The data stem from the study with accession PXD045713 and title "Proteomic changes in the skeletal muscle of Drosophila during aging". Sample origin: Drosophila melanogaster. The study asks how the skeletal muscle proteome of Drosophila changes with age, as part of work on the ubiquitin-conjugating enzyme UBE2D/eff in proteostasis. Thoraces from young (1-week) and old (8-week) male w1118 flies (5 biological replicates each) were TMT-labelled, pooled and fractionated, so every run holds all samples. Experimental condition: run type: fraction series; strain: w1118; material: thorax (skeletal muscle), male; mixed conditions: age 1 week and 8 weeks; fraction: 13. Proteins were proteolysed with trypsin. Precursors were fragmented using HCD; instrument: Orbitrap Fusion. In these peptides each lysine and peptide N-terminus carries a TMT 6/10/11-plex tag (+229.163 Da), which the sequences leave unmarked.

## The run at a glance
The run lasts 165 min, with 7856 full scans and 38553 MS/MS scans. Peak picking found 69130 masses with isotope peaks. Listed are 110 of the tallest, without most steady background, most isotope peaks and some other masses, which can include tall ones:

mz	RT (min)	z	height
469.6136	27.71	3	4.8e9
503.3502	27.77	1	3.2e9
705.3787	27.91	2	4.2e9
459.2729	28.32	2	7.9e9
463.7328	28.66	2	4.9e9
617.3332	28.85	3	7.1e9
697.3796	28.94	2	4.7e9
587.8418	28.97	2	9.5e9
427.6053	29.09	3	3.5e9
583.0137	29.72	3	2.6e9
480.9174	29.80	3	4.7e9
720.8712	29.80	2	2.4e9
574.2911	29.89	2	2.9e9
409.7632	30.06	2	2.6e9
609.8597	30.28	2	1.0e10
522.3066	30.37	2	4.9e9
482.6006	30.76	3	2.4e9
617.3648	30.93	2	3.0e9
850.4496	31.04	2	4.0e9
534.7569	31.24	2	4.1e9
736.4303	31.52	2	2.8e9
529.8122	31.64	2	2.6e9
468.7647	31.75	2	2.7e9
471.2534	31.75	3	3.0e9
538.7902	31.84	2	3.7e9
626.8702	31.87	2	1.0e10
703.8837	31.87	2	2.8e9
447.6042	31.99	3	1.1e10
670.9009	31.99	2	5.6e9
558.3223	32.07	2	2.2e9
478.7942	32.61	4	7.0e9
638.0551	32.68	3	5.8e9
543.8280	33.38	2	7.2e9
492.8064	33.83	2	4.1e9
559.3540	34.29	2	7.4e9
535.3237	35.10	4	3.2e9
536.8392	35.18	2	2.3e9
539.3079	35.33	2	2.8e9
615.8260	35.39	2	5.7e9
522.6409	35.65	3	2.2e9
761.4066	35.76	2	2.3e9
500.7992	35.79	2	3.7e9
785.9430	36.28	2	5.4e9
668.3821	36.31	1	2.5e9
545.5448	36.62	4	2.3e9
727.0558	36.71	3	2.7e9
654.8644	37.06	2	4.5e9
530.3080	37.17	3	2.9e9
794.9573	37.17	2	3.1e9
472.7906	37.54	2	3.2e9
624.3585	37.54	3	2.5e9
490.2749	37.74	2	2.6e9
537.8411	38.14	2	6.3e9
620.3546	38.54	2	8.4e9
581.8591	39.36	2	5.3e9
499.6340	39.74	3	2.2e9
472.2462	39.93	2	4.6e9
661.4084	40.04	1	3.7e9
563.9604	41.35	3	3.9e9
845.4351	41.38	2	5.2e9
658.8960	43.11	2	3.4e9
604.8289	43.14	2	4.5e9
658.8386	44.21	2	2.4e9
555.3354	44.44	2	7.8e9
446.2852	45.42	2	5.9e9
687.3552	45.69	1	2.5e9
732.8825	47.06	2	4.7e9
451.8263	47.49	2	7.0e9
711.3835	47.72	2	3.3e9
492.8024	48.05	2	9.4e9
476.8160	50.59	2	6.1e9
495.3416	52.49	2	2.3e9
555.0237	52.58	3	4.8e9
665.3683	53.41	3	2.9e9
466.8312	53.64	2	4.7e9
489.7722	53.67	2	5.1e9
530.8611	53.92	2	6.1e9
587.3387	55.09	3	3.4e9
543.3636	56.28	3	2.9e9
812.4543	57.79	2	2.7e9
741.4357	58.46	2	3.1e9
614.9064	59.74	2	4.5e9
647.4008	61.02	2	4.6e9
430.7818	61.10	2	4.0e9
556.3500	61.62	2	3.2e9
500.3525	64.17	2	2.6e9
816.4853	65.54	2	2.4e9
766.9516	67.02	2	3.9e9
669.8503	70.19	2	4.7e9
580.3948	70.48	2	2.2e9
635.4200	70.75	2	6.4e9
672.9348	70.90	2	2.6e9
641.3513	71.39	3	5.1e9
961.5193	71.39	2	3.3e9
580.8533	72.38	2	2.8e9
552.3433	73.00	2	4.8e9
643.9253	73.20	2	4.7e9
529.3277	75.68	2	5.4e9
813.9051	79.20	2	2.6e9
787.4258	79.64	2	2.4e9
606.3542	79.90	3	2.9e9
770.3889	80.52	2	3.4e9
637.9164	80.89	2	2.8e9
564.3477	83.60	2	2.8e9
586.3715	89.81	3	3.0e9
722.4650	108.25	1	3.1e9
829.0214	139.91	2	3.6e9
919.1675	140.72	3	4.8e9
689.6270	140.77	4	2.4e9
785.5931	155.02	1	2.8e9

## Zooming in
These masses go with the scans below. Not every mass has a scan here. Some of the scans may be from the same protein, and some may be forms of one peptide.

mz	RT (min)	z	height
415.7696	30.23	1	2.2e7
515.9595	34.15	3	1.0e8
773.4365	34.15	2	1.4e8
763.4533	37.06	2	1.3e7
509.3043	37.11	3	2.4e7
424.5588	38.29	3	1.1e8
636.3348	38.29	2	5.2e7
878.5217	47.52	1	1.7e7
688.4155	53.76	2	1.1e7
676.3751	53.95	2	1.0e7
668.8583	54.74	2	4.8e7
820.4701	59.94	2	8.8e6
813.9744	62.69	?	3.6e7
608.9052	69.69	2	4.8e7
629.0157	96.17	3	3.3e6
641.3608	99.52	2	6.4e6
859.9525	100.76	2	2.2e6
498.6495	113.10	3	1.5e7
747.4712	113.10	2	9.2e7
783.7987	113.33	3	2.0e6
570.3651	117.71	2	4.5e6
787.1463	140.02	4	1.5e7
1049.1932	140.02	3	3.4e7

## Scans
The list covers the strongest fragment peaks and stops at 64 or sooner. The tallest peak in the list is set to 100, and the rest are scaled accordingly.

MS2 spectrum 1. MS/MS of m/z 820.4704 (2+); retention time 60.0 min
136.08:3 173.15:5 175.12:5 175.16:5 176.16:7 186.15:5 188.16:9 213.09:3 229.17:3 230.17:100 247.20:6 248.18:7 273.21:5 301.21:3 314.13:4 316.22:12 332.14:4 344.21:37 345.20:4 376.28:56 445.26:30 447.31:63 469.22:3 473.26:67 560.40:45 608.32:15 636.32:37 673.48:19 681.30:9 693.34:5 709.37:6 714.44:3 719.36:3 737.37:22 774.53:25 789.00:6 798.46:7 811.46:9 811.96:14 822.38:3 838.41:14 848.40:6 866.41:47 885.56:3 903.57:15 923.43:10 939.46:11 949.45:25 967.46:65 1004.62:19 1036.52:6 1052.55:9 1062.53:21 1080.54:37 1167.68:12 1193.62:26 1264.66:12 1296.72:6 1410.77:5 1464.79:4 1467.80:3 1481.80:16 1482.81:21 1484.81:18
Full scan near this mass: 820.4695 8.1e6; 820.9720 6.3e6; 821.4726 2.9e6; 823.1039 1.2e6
Proposed peptide: NEYTETIIAK 0.99
Protein: 26S proteasome non-ATPase regulatory subunit 1 (Rpn2, Q9V3P6)
Labelled peaks: Imm-Y at 136.08, intact tag at 230.17, internal-TET-H2O at 314.13, a1+ at 316.22, internal-TET at 332.14, b1+ at 344.21, y1+ at 376.28, a2+ at 445.26, y2+ at 447.31, b2+ at 473.26, y3+ at 560.40, a3+ at 608.32, b3+ at 636.32, y4+ at 673.48, a4+ at 709.37, b4-H2O+ at 719.36, b4+ at 737.37, y5+ at 774.53, prec-H2O++ at 811.46, prec-NH3++ at 811.96, a5+ at 838.41, b5-H2O+ at 848.40, b5+ at 866.41, y6-H2O+ at 885.56, y6+ at 903.57, a6+ at 939.46, b6-H2O+ at 949.45, b6+ at 967.46, y7+ at 1004.62, a7+ at 1052.55, b7-H2O+ at 1062.53, b7+ at 1080.54, y8+ at 1167.68, b8+ at 1193.62, b9+ at 1264.66, y9+ at 1296.72

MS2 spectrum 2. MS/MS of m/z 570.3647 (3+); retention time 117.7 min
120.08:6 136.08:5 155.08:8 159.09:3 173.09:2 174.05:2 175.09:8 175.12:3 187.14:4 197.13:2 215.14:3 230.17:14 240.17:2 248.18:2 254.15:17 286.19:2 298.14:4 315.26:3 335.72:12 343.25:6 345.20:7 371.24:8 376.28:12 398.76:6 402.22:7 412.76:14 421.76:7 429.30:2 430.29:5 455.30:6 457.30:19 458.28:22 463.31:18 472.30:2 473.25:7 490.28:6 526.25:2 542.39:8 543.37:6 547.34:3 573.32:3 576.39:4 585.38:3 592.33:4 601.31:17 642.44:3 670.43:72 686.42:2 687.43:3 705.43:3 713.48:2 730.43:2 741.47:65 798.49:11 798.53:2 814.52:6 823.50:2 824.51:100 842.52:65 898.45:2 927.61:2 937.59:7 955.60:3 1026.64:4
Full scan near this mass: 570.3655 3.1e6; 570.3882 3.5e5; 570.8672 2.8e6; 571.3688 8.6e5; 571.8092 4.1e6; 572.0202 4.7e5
Proposed peptide: no peptide assigned

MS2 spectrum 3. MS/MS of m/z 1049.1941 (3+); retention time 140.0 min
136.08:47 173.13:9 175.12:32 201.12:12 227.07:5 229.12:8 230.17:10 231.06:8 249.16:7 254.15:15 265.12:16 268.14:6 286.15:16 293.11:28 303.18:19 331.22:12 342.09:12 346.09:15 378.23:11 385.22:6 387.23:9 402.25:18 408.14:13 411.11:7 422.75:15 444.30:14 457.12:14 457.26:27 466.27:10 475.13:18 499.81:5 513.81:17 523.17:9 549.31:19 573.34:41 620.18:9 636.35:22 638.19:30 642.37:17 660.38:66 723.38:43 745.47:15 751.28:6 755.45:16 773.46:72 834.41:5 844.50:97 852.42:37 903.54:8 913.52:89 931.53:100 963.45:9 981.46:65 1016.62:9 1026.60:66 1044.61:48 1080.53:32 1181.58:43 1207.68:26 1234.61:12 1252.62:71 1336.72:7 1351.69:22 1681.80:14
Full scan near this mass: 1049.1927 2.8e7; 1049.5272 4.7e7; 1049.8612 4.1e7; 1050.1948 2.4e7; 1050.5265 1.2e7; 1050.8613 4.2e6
Proposed peptide: TLESLASLYEDDDLVATVEESSFVQR 0.99
Protein: RE31492p (vari, Q8SXI6)
Labelled peaks: Imm-Y at 136.08, internal-SL-CO at 173.13, y1+ at 175.12, internal-SL at 201.12, internal-DL at 229.12, intact tag at 230.17, internal-DD at 231.06, internal-YE-CO at 265.12, y2-NH3+ at 286.15, internal-YE at 293.11, y2+ at 303.18, b1+ at 331.22, internal-DDD at 346.09, y3-NH3+ at 385.22, y3+ at 402.25, internal-YED at 408.14, b2+ at 444.30, internal-EDDD at 475.13, internal-YEDD at 523.17, y4+ at 549.31, b3+ at 573.34, y5+ at 636.35, b4-H2O+ at 642.37, b4+ at 660.38, y6+ at 723.38, a5+ at 745.47, b5-H2O+ at 755.45, b5+ at 773.46, y7-H2O+ at 834.41, b6+ at 844.50, y7+ at 852.42, a7+ at 903.54, b7-H2O+ at 913.52, b7+ at 931.53, y8-H2O+ at 963.45, y8+ at 981.46, a8+ at 1016.62, b8-H2O+ at 1026.60, b8+ at 1044.61, y9+ at 1080.53, y10+ at 1181.58, b9+ at 1207.68, y11-H2O+ at 1234.61, y11+ at 1252.62, b10+ at 1336.72, y12+ at 1351.69, b13+ at 1681.80

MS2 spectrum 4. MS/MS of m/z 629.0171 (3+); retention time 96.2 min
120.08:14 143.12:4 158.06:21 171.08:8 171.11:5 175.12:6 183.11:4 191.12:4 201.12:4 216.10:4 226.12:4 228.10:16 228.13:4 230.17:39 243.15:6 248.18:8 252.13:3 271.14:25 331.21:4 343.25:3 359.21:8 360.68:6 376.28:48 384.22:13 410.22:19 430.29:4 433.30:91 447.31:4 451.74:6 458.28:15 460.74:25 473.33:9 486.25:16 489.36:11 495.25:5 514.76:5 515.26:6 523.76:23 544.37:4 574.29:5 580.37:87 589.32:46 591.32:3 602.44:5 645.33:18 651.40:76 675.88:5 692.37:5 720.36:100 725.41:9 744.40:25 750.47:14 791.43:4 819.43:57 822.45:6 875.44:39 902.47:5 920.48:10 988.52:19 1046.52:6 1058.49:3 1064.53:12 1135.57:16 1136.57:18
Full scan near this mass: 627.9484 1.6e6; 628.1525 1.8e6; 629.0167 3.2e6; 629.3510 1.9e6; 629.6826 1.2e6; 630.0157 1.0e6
Proposed peptide: EVMMVTSGAVAFGK 0.99
Protein: Delta-1-pyrroline-5-carboxylate synthase (P5CS, Q9VNW6)
Labelled peaks: Imm-F at 120.08, internal-AV-CO at 143.12, internal-AV at 171.11, internal-VT-H2O at 183.11, internal-VT at 201.12, internal-SGA at 216.10, internal-GAV at 228.13, intact tag at 230.17, b1+ at 359.21, y1+ at 376.28, a2+ at 430.29, y2+ at 433.30, b2+ at 458.28, y3+ at 580.37, b3+ at 589.32, y4+ at 651.40, a4+ at 692.37, b4+ at 720.36, y5+ at 750.47, a5+ at 791.43, b5+ at 819.43, b6-H2O+ at 902.47, b6+ at 920.48, b8-H2O+ at 1046.52, b8+ at 1064.53, b9+ at 1135.57, b9+ 13C at 1136.57

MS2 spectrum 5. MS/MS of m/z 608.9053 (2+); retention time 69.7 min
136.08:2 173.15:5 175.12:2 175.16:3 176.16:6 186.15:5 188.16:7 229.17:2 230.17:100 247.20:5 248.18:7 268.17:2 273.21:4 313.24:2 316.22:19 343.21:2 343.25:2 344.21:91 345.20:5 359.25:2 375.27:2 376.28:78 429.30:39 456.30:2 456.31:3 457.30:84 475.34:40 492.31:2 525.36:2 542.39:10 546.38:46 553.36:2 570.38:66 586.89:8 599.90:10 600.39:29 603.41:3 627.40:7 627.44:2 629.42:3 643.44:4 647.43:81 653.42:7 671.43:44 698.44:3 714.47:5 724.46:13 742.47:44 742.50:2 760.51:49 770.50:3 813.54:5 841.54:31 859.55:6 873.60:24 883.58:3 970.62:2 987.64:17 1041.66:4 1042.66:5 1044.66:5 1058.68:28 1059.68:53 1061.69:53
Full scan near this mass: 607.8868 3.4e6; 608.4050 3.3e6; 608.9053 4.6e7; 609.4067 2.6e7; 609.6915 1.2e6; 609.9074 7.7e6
Proposed peptide: NLLTAVK 0.99
Protein: 116 kDa U5 small nuclear ribonucleoprotein component (Dmel\CG4849, Q9VAX8)
Labelled peaks: intact tag at 230.17, a1+ at 316.22, b1+ at 344.21, y1-NH3+ at 359.25, y1+ at 376.28, a2+ at 429.30, b2+ at 457.30, y2+ at 475.34, a3+ at 542.39, y3+ at 546.38, b3-NH3+ at 553.36, b3+ at 570.38, prec-H2O++ at 599.90, prec-NH3++ at 600.39, y4-H2O+ at 629.42, a4+ at 643.44, y4+ at 647.43, b4-H2O+ at 653.42, b4+ at 671.43, a5+ at 714.47, b5-H2O+ at 724.46, b5+ at 742.47, y5-H2O+ at 742.50, y5+ at 760.51, a6+ at 813.54, b6+ at 841.54, y6+ at 873.60

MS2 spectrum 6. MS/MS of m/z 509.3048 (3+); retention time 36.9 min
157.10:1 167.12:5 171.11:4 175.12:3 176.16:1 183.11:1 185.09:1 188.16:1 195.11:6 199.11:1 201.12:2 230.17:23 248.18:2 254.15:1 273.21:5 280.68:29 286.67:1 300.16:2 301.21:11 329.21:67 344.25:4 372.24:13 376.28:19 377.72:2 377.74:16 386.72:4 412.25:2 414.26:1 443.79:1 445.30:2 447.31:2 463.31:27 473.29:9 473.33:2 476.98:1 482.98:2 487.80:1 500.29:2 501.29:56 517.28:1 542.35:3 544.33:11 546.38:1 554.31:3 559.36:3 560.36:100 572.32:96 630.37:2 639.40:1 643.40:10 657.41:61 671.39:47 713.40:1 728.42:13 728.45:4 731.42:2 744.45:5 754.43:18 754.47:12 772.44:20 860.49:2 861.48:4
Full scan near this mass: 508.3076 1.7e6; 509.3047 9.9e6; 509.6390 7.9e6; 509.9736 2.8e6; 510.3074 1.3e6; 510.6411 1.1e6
Proposed peptide: AAEAVTPPPSK 0.99
Protein: LD45254p (anon-WO0118547.398, Q9V9U3)
Labelled peaks: internal-PS-CO at 157.10, internal-PP-CO at 167.12, internal-AV at 171.11, internal-VT-H2O at 183.11, internal-PS at 185.09, internal-PP at 195.11, internal-TP at 199.11, internal-VT at 201.12, intact tag at 230.17, a1+ at 273.21, y3++ at 280.68, internal-EAV at 300.16, b1+ at 301.21, y4++ at 329.21, a2+ at 344.25, b2+ at 372.24, y1+ at 376.28, y5++ at 377.74, y2-H2O+ at 445.30, y2+ at 463.31, a3+ at 473.29, b3+ at 501.29, y3-H2O+ at 542.35, a4+ at 544.33, b4-H2O+ at 554.31, y3+ at 560.36, b4+ at 572.32, y4-H2O+ at 639.40, a5+ at 643.40, y4+ at 657.41, b5+ at 671.39, a6+ at 744.45, b6-H2O+ at 754.43, y5+ at 754.47, b6+ at 772.44

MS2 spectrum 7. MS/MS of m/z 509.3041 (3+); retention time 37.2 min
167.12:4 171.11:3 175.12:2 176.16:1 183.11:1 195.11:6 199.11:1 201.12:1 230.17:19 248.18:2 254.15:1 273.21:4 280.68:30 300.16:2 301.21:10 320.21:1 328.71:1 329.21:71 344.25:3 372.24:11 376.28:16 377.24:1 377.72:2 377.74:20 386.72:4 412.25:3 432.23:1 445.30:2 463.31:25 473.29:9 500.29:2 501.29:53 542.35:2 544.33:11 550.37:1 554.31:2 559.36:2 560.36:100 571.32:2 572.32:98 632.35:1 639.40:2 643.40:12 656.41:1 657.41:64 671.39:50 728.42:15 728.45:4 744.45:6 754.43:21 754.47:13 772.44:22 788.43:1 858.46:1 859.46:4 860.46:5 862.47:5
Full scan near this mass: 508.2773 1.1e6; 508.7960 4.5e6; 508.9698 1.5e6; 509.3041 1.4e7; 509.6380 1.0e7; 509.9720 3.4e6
The same precursor as scan 6 and at about the same time. The peaks in common include that scan's y1+, y2+, y3+, y3++, y4+, y4++, y5+ and y5++.
Proposed peptide: AAEAVTPPPSK 0.99
Protein: LD45254p (anon-WO0118547.398, Q9V9U3)
Labelled peaks: internal-PP-CO at 167.12, internal-AV at 171.11, internal-VT-H2O at 183.11, internal-PP at 195.11, internal-TP at 199.11, internal-VT at 201.12, intact tag at 230.17, a1+ at 273.21, y3++ at 280.68, internal-EAV at 300.16, b1+ at 301.21, y4-H2O++ at 320.21, y4++ at 329.21, a2+ at 344.25, b2+ at 372.24, y1+ at 376.28, y5++ at 377.74, y2-H2O+ at 445.30, y2+ at 463.31, a3+ at 473.29, b3+ at 501.29, y3-H2O+ at 542.35, a4+ at 544.33, b4-H2O+ at 554.31, y3+ at 560.36, b4+ at 572.32, y4-H2O+ at 639.40, a5+ at 643.40, y4+ at 657.41, b5+ at 671.39, a6+ at 744.45, b6-H2O+ at 754.43, y5+ at 754.47, b6+ at 772.44

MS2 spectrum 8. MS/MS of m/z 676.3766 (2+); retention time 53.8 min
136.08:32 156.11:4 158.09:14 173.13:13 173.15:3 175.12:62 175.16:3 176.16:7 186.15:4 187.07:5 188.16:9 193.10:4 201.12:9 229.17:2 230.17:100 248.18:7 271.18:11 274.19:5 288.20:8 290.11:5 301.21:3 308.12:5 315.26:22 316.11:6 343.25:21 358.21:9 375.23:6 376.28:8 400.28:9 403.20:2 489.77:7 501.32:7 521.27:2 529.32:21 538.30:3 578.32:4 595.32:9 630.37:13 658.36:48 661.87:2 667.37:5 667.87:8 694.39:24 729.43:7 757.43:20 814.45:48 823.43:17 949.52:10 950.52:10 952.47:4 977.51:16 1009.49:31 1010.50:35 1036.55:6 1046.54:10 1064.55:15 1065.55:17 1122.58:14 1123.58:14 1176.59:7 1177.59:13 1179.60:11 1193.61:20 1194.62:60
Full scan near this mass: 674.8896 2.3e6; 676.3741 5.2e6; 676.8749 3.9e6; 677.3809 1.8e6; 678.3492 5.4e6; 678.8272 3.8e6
Proposed peptide: LGEEVGYSIR 0.99
Protein: ATP-dependent RNA helicase DHX15 homolog (Dhx15, Q7K3M5)
Labelled peaks: Imm-Y at 136.08, y1-NH3+ at 158.09, internal-SI-CO at 173.13, y1+ at 175.12, internal-GE at 187.07, internal-SI at 201.12, intact tag at 230.17, y2-NH3+ at 271.18, y2+ at 288.20, internal-GYS-H2O at 290.11, internal-GYS at 308.12, a1+ at 315.26, internal-GEE at 316.11, b1+ at 343.25, y3-NH3+ at 358.21, y3+ at 375.23, b2+ at 400.28, a3+ at 501.32, y4-NH3+ at 521.27, b3+ at 529.32, y4+ at 538.30, y5+ at 595.32, a4+ at 630.37, b4+ at 658.36, prec-H2O++ at 667.37, y6+ at 694.39, a5+ at 729.43, b5+ at 757.43, b6+ at 814.45, y7+ at 823.43, a7+ at 949.52, a7+ 13C at 950.52, y8+ at 952.47, b7+ at 977.51, y9+ at 1009.49, y9+ 13C at 1010.50, a8+ at 1036.55, b8-H2O+ at 1046.54, b8+ at 1064.55, b8+ 13C at 1065.55

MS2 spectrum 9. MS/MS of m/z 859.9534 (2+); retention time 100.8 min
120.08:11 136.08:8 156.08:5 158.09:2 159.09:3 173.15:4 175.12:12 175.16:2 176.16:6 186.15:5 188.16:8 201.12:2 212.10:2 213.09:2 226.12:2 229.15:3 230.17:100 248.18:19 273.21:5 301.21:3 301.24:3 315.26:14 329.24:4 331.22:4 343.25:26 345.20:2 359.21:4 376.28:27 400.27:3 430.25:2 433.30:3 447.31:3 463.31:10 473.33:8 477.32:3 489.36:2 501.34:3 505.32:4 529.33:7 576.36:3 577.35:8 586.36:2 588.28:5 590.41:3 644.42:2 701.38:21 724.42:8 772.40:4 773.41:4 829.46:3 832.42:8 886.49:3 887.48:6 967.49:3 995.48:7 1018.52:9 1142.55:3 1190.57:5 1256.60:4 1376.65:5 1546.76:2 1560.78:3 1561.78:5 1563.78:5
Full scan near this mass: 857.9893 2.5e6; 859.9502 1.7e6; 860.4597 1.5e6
Proposed peptide: LWGDMYFNSK 0.99
Protein: 116 kDa U5 small nuclear ribonucleoprotein component (Dmel\CG4849, Q9VAX8)
Labelled peaks: Imm-F at 120.08, Imm-Y at 136.08, Imm-W at 159.09, intact tag at 230.17, a1+ at 315.26, b1+ at 343.25, y1+ at 376.28, y2+ at 463.31, a2+ at 501.34, b2+ at 529.33, y3+ at 577.35, b3+ at 586.36, b4+ at 701.38, y4+ at 724.42, b5+ at 832.42, y5+ at 887.48, a6+ at 967.49, b6+ at 995.48, y6+ at 1018.52, b7+ at 1142.55, y8+ at 1190.57, b8+ at 1256.60, y9+ at 1376.65

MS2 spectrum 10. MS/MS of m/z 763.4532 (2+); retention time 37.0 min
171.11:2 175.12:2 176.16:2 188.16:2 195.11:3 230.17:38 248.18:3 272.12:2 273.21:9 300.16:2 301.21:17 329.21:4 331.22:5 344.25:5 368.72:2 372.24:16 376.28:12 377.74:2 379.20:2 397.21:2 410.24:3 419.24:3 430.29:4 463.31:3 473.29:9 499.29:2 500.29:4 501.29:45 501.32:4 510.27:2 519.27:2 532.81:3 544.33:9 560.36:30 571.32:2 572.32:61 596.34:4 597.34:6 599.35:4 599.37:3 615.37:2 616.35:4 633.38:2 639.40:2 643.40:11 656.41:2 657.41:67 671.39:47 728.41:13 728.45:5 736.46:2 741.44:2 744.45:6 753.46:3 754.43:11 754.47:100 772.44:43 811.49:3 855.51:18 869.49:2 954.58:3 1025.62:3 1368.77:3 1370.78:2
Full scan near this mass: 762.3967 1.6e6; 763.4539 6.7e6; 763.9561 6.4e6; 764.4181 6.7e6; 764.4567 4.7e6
The same neutral mass as scan 6, at another charge and at about the same time. Shared peaks include that scan's b5+, b6+, y1+, y2+, y3+, y4+, y5+ and y5++.
Proposed peptide: AAEAVTPPPSK 0.99
Protein: LD45254p (anon-WO0118547.398, Q9V9U3)
Labelled peaks: internal-AV at 171.11, internal-PP at 195.11, intact tag at 230.17, internal-AEA at 272.12, a1+ at 273.21, internal-EAV at 300.16, b1+ at 301.21, a2+ at 344.25, b2+ at 372.24, y1+ at 376.28, y5++ at 377.74, internal-PPPS at 379.20, y2+ at 463.31, a3+ at 473.29, b3+ at 501.29, a4+ at 544.33, y3+ at 560.36, b4+ at 572.32, y4-H2O+ at 639.40, a5+ at 643.40, y4+ at 657.41, b5+ at 671.39, y5-H2O+ at 736.46, a6+ at 744.45, b6-H2O+ at 754.43, y5+ at 754.47, b6+ at 772.44, y6+ at 855.51, b7+ at 869.49, y7+ at 954.58, y8+ at 1025.62

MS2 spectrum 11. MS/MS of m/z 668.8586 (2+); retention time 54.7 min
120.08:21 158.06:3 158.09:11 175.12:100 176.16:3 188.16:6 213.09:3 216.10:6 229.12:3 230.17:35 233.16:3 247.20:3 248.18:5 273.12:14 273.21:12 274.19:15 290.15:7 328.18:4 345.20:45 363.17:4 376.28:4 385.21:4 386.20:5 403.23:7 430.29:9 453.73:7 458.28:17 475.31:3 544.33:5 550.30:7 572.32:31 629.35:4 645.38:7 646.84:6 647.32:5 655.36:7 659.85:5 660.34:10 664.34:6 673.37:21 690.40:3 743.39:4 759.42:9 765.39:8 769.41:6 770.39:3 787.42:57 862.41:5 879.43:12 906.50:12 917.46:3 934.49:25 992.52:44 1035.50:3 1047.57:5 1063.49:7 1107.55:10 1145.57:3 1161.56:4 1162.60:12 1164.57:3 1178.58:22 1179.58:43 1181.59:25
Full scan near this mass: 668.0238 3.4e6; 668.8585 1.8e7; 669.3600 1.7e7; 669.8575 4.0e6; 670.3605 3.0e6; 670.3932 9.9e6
Proposed peptide: DLNTNFIDR 0.99
Protein: IST1 homolog (Ist1, Q9VRY6)
Labelled peaks: Imm-F at 120.08, y1-NH3+ at 158.09, y1+ at 175.12, internal-NT at 216.10, internal-ID at 229.12, intact tag at 230.17, y2-NH3+ at 273.12, y2+ at 290.15, b1+ at 345.20, internal-TNF at 363.17, y3-NH3+ at 386.20, y3+ at 403.23, a2+ at 430.29, b2+ at 458.28, a3+ at 544.33, y4+ at 550.30, b3+ at 572.32, a4+ at 645.38, y5-NH3+ at 647.32, b4-H2O+ at 655.36, prec-H2O++ at 659.85, prec-NH3++ at 660.34, y5+ at 664.34, b4+ at 673.37, a5+ at 759.42, y6+ at 765.39, b5-H2O+ at 769.41, b5-NH3+ at 770.39, b5+ at 787.42, y7-NH3+ at 862.41, y7+ at 879.43, b6-NH3+ at 917.46, b6+ at 934.49, y8+ at 992.52, b7+ at 1047.57, b8-NH3+ at 1145.57, b8+ at 1162.60

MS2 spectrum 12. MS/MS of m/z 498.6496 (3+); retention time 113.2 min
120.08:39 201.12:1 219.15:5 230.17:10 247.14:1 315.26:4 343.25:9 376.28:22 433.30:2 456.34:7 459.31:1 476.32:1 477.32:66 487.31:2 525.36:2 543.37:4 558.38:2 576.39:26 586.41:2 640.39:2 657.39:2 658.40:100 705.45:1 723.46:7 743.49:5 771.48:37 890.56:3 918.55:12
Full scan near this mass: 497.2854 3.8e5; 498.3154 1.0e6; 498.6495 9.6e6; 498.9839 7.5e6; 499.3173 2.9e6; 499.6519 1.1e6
Proposed peptide: IISDIFVTK 0.99
Protein: IST1 homolog (Ist1, Q9VRY6)
Labelled peaks: Imm-F at 120.08, internal-IS at 201.12, internal-FV-CO at 219.15, intact tag at 230.17, internal-FV at 247.14, a1+ at 315.26, b1+ at 343.25, y1+ at 376.28, b2+ at 456.34, y2-H2O+ at 459.31, y2+ at 477.32, b3-H2O+ at 525.36, b3+ at 543.37, y3-H2O+ at 558.38, y3+ at 576.39, b4-H2O+ at 640.39, b4+ at 658.40, y4-H2O+ at 705.45, y4+ at 723.46, a5+ at 743.49, b5+ at 771.48, a6+ at 890.56, b6+ at 918.55

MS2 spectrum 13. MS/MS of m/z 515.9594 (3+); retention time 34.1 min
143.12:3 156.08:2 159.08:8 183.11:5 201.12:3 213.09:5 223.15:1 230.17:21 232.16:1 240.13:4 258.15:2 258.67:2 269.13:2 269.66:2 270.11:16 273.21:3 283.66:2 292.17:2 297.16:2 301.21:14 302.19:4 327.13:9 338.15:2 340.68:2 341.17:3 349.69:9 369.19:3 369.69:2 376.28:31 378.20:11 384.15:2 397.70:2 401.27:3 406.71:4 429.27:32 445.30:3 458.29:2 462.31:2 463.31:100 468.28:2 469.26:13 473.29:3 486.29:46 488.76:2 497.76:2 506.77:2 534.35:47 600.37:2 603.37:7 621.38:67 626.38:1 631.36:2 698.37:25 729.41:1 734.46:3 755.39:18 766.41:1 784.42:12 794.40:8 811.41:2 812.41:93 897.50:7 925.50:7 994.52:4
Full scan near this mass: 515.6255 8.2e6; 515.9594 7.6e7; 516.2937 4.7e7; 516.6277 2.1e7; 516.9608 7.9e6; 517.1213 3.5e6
Proposed peptide: AQGPDGGLSASK 0.99
Protein: Nicotinate phosphoribosyltransferase (Naprt, Q9VQX4)
Labelled peaks: internal-SA at 159.08, internal-LS-H2O at 183.11, internal-LS at 201.12, internal-PD at 213.09, y2-H2O++ at 223.15, intact tag at 230.17, y2++ at 232.16, internal-GLS-H2O at 240.13, internal-GLS at 258.15, y3-H2O++ at 258.67, internal-GPD at 270.11, a1+ at 273.21, b1+ at 301.21, y4-H2O++ at 302.19, internal-GPDG at 327.13, y1+ at 376.28, a2+ at 401.27, b2+ at 429.27, y2-H2O+ at 445.30, a3+ at 458.29, y2+ at 463.31, b3-H2O+ at 468.28, b3-NH3+ at 469.26, b3+ at 486.29, y3+ at 534.35, y4-H2O+ at 603.37, y4+ at 621.38, b5+ at 698.37, y5+ at 734.46, b6+ at 755.39, a7+ at 784.42, b7-H2O+ at 794.40, b7+ at 812.41, a8+ at 897.50, b8+ at 925.50, b9-H2O+ at 994.52

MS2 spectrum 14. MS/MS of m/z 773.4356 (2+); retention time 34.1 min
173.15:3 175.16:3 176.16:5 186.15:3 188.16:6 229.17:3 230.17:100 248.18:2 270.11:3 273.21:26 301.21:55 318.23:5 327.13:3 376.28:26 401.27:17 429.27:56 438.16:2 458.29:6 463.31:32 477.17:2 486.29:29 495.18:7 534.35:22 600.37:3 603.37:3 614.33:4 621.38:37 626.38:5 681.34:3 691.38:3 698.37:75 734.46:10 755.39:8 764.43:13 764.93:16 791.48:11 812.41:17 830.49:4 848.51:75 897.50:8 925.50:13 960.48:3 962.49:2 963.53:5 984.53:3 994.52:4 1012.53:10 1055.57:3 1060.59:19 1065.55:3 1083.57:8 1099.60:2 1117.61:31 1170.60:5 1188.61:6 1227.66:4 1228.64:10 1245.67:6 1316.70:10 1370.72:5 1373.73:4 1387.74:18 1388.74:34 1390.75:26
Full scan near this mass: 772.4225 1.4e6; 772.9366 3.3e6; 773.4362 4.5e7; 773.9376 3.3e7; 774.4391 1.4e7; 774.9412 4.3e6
Same neutral mass as scan 13, in a different charge state and at about the same time. The peaks in common include scan 13's b6+, b7+, b8+, y1+, y2+, y3+, y4+ and y5+.
Proposed peptide: AQGPDGGLSASK 0.99
Protein: Nicotinate phosphoribosyltransferase (Naprt, Q9VQX4)
Labelled peaks: intact tag at 230.17, internal-GPD at 270.11, a1+ at 273.21, b1+ at 301.21, internal-GPDG at 327.13, y1+ at 376.28, a2+ at 401.27, b2+ at 429.27, a3+ at 458.29, y2+ at 463.31, b3+ at 486.29, y3+ at 534.35, y4-H2O+ at 603.37, y11-H2O++ at 614.33, y4+ at 621.38, b5-NH3+ at 681.34, b5+ at 698.37, y5+ at 734.46, b6+ at 755.39, prec-H2O++ at 764.43, prec-NH3++ at 764.93, y6+ at 791.48, b7+ at 812.41, y7-H2O+ at 830.49, y7+ at 848.51, a8+ at 897.50, b8+ at 925.50, y8+ at 963.53, a9+ at 984.53, b9-H2O+ at 994.52, b9+ at 1012.53, a10+ at 1055.57, y9+ at 1060.59, b10-H2O+ at 1065.55, b10+ at 1083.57, y10-H2O+ at 1099.60, y10+ at 1117.61, b11+ at 1170.60, y11-H2O+ at 1227.66, y11-NH3+ at 1228.64, y11+ at 1245.67

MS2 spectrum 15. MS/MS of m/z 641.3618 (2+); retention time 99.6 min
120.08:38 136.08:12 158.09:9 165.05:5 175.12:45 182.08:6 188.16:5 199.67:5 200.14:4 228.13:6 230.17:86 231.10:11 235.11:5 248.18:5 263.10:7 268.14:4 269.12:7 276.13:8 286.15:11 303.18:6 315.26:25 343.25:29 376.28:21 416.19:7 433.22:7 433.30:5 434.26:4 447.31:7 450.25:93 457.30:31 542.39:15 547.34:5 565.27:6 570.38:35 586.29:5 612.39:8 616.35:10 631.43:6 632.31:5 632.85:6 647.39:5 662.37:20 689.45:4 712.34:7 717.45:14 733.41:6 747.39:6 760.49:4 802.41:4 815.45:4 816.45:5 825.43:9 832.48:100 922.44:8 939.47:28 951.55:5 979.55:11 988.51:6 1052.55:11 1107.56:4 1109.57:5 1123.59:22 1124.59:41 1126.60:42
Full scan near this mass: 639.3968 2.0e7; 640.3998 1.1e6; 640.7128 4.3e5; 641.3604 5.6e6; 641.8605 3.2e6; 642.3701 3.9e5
Proposed peptide: INLFDFQR 0.99
Protein: Uncharacterized protein, isoform B (Dmel\CG9003, A8DYA6)
Labelled peaks: Imm-F at 120.08, y1-NH3+ at 158.09, y1+ at 175.12, internal-NL-CO at 200.14, internal-NL at 228.13, intact tag at 230.17, internal-FD-CO at 235.11, internal-FD at 263.10, internal-FQ at 276.13, y2-NH3+ at 286.15, y2+ at 303.18, a1+ at 315.26, b1+ at 343.25, y3-NH3+ at 433.22, y3+ at 450.25, b2+ at 457.30, a3+ at 542.39, y4+ at 565.27, b3+ at 570.38, prec-NH3++ at 632.85, a4+ at 689.45, y5+ at 712.34, b4+ at 717.45, b5-NH3+ at 815.45, y6+ at 825.43, b5+ at 832.48, y7-NH3+ at 922.44, y7+ at 939.47, a6+ at 951.55, b6+ at 979.55

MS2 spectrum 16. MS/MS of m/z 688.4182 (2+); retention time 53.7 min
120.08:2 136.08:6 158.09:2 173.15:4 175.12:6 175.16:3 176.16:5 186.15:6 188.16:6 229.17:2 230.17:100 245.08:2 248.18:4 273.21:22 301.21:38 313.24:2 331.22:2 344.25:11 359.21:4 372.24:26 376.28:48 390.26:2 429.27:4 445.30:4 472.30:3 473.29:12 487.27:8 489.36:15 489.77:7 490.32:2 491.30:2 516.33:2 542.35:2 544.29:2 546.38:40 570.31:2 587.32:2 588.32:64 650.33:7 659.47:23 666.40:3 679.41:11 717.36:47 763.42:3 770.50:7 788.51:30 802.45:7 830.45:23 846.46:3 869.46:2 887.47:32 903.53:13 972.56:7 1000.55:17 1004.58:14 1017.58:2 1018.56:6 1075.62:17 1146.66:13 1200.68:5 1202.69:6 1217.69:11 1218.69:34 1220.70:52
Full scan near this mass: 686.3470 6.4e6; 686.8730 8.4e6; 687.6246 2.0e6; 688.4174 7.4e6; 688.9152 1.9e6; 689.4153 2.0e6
Proposed peptide: AATDELGLK 0.90
Protein: N-acyl-aliphatic-L-amino acid amidohydrolase (CG17109-RA, B7FNK6)
Labelled peaks: intact tag at 230.17, internal-DE at 245.08, a1+ at 273.21, b1+ at 301.21, a2+ at 344.25, b2+ at 372.24, y1+ at 376.28, a3+ at 445.30, b3+ at 473.29, y2+ at 489.36, y3+ at 546.38, b4-H2O+ at 570.31, b4+ at 588.32, y4+ at 659.47, prec-H2O++ at 679.41, b5+ at 717.36, y5-H2O+ at 770.50, y5+ at 788.51, a6+ at 802.45, b6+ at 830.45, b7-H2O+ at 869.46, b7+ at 887.47, y6+ at 903.53, a8+ at 972.56, b8+ at 1000.55, y7+ at 1004.58, y8+ at 1075.62

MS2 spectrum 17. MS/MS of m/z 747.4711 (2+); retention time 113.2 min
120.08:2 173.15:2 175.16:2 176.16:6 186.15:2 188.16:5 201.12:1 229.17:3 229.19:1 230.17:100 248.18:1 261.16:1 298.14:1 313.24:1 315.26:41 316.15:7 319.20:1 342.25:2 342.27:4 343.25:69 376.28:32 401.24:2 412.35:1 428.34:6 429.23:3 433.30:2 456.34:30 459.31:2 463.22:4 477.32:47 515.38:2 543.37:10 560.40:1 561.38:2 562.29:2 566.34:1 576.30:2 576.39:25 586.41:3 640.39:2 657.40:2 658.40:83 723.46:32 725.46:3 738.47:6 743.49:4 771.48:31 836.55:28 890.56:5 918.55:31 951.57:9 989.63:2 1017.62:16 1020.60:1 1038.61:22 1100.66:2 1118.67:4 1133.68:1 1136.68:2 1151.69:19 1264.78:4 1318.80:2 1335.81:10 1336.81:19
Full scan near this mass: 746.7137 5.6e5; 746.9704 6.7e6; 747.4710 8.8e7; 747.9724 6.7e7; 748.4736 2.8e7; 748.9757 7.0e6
Same neutral mass as scan 12, at another charge and at about the same time. Recurring here: scan 12's b3+, b4+, b5+, b6+, y1+, y2+, y3+ and y4+.
Proposed peptide: IISDIFVTK 0.99
Protein: IST1 homolog (Ist1, Q9VRY6)
Labelled peaks: Imm-F at 120.08, internal-IS at 201.12, intact tag at 230.17, internal-IF at 261.16, internal-ISD-H2O at 298.14, a1+ at 315.26, internal-ISD at 316.15, b1+ at 343.25, y1+ at 376.28, a2+ at 428.34, internal-ISDI at 429.23, b2+ at 456.34, y2-H2O+ at 459.31, internal-SDIF at 463.22, y2+ at 477.32, a3+ at 515.38, b3+ at 543.37, y3+ at 576.39, b4-H2O+ at 640.39, b4+ at 658.40, y4+ at 723.46, prec-H2O++ at 738.47, a5+ at 743.49, b5+ at 771.48, y5+ at 836.55, a6+ at 890.56, b6+ at 918.55, y6+ at 951.57, a7+ at 989.63, b7+ at 1017.62, y7-H2O+ at 1020.60, y7+ at 1038.61, b8-H2O+ at 1100.66, b8+ at 1118.67, y8-H2O+ at 1133.68, y8+ at 1151.69

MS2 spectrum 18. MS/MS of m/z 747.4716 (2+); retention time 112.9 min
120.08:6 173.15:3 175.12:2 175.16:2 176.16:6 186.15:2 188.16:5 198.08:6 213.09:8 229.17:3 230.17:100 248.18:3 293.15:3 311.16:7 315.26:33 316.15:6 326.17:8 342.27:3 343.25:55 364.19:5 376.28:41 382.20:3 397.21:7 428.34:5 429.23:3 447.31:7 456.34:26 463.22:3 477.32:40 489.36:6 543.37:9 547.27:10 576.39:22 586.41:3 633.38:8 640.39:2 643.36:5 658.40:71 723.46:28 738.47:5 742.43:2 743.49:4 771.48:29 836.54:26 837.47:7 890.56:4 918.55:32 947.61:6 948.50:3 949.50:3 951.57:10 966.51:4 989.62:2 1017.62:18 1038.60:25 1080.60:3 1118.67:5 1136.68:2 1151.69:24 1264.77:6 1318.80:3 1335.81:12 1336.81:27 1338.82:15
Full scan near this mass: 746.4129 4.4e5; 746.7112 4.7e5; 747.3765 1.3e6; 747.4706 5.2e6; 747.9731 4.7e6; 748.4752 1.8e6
Same precursor as scan 17 and at about the same time. Recurring here: that scan's y1+, y2+, y3+, y4+, y5+, y6+, y7+ and y8+.
Proposed peptide: IISDIFVTK 0.99
Protein: IST1 homolog (Ist1, Q9VRY6)
Labelled peaks: Imm-F at 120.08, intact tag at 230.17, a1+ at 315.26, internal-ISD at 316.15, b1+ at 343.25, y1+ at 376.28, a2+ at 428.34, internal-ISDI at 429.23, b2+ at 456.34, internal-SDIF at 463.22, y2+ at 477.32, b3+ at 543.37, y3+ at 576.39, b4-H2O+ at 640.39, b4+ at 658.40, y4+ at 723.46, prec-H2O++ at 738.47, a5+ at 743.49, b5+ at 771.48, y5+ at 836.54, a6+ at 890.56, b6+ at 918.55, y6+ at 951.57, a7+ at 989.62, b7+ at 1017.62, y7+ at 1038.60, b8+ at 1118.67, y8+ at 1151.69

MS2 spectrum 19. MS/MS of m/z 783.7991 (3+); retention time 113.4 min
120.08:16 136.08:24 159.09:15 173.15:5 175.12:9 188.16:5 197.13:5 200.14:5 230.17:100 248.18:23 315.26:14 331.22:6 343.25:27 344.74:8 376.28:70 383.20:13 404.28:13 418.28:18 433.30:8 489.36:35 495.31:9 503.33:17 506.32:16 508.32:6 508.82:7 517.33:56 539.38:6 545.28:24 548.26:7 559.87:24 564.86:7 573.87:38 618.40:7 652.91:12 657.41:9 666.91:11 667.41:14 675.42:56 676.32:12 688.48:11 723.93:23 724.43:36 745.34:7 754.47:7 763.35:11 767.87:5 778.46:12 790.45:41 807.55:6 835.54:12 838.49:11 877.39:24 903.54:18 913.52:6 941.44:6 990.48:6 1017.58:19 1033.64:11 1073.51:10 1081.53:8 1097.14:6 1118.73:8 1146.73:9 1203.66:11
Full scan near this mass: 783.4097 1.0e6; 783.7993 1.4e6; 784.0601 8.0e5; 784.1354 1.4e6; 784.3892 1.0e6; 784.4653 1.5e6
Proposed peptide: TKFPTIWNLDGELK 0.99
Protein: Vesicular inhibitory amino acid transporter (VGAT, A1Z9M6)
Labelled peaks: Imm-F at 120.08, Imm-W at 159.09, intact tag at 230.17, b1+ at 331.22, b2++ at 344.74, y1+ at 376.28, b3++ at 418.28, y2+ at 489.36, b5-H2O++ at 508.32, b5-H2O++ 13C at 508.82, b5++ at 517.33, b6-H2O++ at 564.86, b6++ at 573.87, y3+ at 618.40, y4-H2O+ at 657.41, b7++ at 666.91, b7++ 13C at 667.41, y4+ at 675.42, b2+ at 688.48, b8++ at 723.93, b8++ 13C at 724.43, y5+ at 790.45, a3+ at 807.55, b3+ at 835.54, y6+ at 903.54, y7+ at 1017.58, b5+ at 1033.64, a6+ at 1118.73, b6+ at 1146.73, y8+ at 1203.66

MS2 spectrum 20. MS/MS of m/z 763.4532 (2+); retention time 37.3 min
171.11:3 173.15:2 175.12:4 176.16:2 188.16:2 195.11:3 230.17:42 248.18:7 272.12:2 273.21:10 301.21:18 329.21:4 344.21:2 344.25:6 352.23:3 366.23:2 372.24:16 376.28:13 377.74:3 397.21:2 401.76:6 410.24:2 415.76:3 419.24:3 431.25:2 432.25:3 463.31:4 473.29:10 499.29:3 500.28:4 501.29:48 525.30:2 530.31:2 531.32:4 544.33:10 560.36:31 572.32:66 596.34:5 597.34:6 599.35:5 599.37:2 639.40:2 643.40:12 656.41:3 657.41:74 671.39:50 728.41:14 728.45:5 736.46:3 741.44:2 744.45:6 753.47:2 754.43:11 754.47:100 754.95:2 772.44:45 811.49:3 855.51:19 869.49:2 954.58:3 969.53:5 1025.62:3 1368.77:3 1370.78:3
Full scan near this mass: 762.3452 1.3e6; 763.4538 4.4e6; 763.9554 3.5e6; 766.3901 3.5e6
Same precursor as scan 10 and at about the same time. The peaks in common include that scan's y2+, y3+, y4+, y5+, y5++, y6+, y7+ and y8+.
Proposed peptide: AAEAVTPPPSK 0.99
Protein: LD45254p (anon-WO0118547.398, Q9V9U3)
Labelled peaks: internal-AV at 171.11, internal-PP at 195.11, intact tag at 230.17, internal-AEA at 272.12, a1+ at 273.21, b1+ at 301.21, a2+ at 344.25, b2+ at 372.24, y1+ at 376.28, y5++ at 377.74, y2+ at 463.31, a3+ at 473.29, b3+ at 501.29, a4+ at 544.33, y3+ at 560.36, b4+ at 572.32, y4-H2O+ at 639.40, a5+ at 643.40, y4+ at 657.41, b5+ at 671.39, y5-H2O+ at 736.46, a6+ at 744.45, b6-H2O+ at 754.43, y5+ at 754.47, b6+ at 772.44, y6+ at 855.51, b7+ at 869.49, y7+ at 954.58, y8+ at 1025.62

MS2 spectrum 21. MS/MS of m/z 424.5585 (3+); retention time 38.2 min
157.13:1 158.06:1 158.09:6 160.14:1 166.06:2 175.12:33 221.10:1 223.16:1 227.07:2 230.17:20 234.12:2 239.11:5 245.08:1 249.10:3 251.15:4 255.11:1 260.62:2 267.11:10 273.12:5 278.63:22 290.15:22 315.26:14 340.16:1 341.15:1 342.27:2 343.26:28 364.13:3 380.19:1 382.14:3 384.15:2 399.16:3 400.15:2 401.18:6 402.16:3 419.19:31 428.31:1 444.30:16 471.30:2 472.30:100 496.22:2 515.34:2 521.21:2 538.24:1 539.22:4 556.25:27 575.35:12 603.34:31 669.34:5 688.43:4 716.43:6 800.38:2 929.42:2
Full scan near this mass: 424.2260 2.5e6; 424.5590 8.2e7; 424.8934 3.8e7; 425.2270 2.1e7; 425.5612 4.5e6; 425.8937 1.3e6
Proposed peptide: IEMLHEDR 0.99
Protein: 26S proteasome non-ATPase regulatory subunit 1 (Rpn2, Q9V3P6)
Labelled peaks: y1-NH3+ at 158.09, y1+ at 175.12, internal-LH-CO at 223.16, internal-ED-H2O at 227.07, intact tag at 230.17, internal-HE-CO at 239.11, internal-ED at 245.08, internal-HE-H2O at 249.10, internal-LH at 251.15, internal-HE at 267.11, y2-NH3+ at 273.12, y4++ at 278.63, y2+ at 290.15, a1+ at 315.26, b1+ at 343.26, internal-HED-H2O at 364.13, internal-LHE at 380.19, internal-HED at 382.14, y3-H2O+ at 401.18, y3-NH3+ at 402.16, y3+ at 419.19, a2+ at 444.30, b2+ at 472.30, y4-H2O+ at 538.24, y4-NH3+ at 539.22, y4+ at 556.25, a3+ at 575.35, b3+ at 603.34, y5+ at 669.34, a4+ at 688.43, b4+ at 716.43, y6+ at 800.38, y7+ at 929.42

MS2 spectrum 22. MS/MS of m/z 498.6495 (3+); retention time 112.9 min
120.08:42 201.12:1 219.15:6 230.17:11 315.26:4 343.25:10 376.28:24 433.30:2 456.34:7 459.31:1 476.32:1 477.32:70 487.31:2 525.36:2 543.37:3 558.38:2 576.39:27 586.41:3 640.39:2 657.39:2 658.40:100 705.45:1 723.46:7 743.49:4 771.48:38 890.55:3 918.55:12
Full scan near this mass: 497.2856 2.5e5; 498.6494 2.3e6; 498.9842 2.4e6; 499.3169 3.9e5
Same precursor as scan 12 and at about the same time. Recurring here: scan 12's b3+, b4+, b5+, b6+, y1+, y2+, y3+ and y4+.
Proposed peptide: IISDIFVTK 0.99
Protein: IST1 homolog (Ist1, Q9VRY6)
Labelled peaks: Imm-F at 120.08, internal-IS at 201.12, intact tag at 230.17, a1+ at 315.26, b1+ at 343.25, y1+ at 376.28, b2+ at 456.34, y2-H2O+ at 459.31, y2+ at 477.32, b3-H2O+ at 525.36, b3+ at 543.37, y3-H2O+ at 558.38, y3+ at 576.39, b4-H2O+ at 640.39, b4+ at 658.40, y4-H2O+ at 705.45, y4+ at 723.46, a5+ at 743.49, b5+ at 771.48, a6+ at 890.55, b6+ at 918.55

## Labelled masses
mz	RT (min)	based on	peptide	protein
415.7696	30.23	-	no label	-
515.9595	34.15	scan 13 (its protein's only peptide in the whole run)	AQGPDGGLSASK	Naprt (rests on one peptide)
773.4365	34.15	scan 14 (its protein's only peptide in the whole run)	AQGPDGGLSASK	Naprt (rests on one peptide)
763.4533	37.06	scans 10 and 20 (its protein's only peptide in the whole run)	AAEAVTPPPSK	LD45254p (Q9V9U3) (rests on one peptide)
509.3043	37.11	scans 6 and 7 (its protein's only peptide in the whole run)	AAEAVTPPPSK	LD45254p (Q9V9U3) (rests on one peptide)
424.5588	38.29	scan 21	IEMLHEDR	Rpn2
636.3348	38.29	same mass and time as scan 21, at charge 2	IEMLHEDR	Rpn2
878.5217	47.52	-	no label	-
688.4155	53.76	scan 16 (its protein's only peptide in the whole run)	AATDELGLK	N-acyl-aliphatic-L-amino acid amidohydrolase (B7FNK6) (rests on one peptide)
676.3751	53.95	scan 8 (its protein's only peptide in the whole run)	LGEEVGYSIR	Dhx15 (rests on one peptide)
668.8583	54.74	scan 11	DLNTNFIDR	Ist1
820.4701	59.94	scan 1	NEYTETIIAK	Rpn2
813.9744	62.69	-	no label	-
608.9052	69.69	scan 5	NLLTAVK	116 kDa U5 small nuclear ribonucleoprotein component (Q9VAX8)
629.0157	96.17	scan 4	EVMMVTSGAVAFGK	P5CS
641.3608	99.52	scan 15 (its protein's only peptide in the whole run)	INLFDFQR	Uncharacterized protein, isoform B (A8DYA6) (rests on one peptide)
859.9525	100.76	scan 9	LWGDMYFNSK	116 kDa U5 small nuclear ribonucleoprotein component (Q9VAX8)
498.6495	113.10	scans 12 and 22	IISDIFVTK	Ist1
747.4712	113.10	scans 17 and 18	IISDIFVTK	Ist1
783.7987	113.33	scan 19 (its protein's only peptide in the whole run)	TKFPTIWNLDGELK	VGAT (rests on one peptide)
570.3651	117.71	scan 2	no label	-
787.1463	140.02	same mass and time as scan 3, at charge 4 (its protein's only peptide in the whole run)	TLESLASLYEDDDLVATVEESSFVQR	vari (rests on one peptide)
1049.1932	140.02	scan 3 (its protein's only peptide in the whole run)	TLESLASLYEDDDLVATVEESSFVQR	vari (rests on one peptide)

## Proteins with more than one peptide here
- Scans 1 and 21: 2 peptides of 26S proteasome non-ATPase regulatory subunit 1 (Rpn2, Q9V3P6). These scans cover residues 46-53 and 95-104 of its 1020 residues.
- Scans 5 and 9: 2 peptides of 116 kDa U5 small nuclear ribonucleoprotein component (Dmel\CG4849, Q9VAX8). These scans cover residues 346-355 and 760-766 of its 975 residues.
- Scans 11, 12, 17, 18 and 22: 2 peptides of IST1 homolog (Ist1, Q9VRY6). These scans cover residues 119-127 and 300-308 of its 417 residues.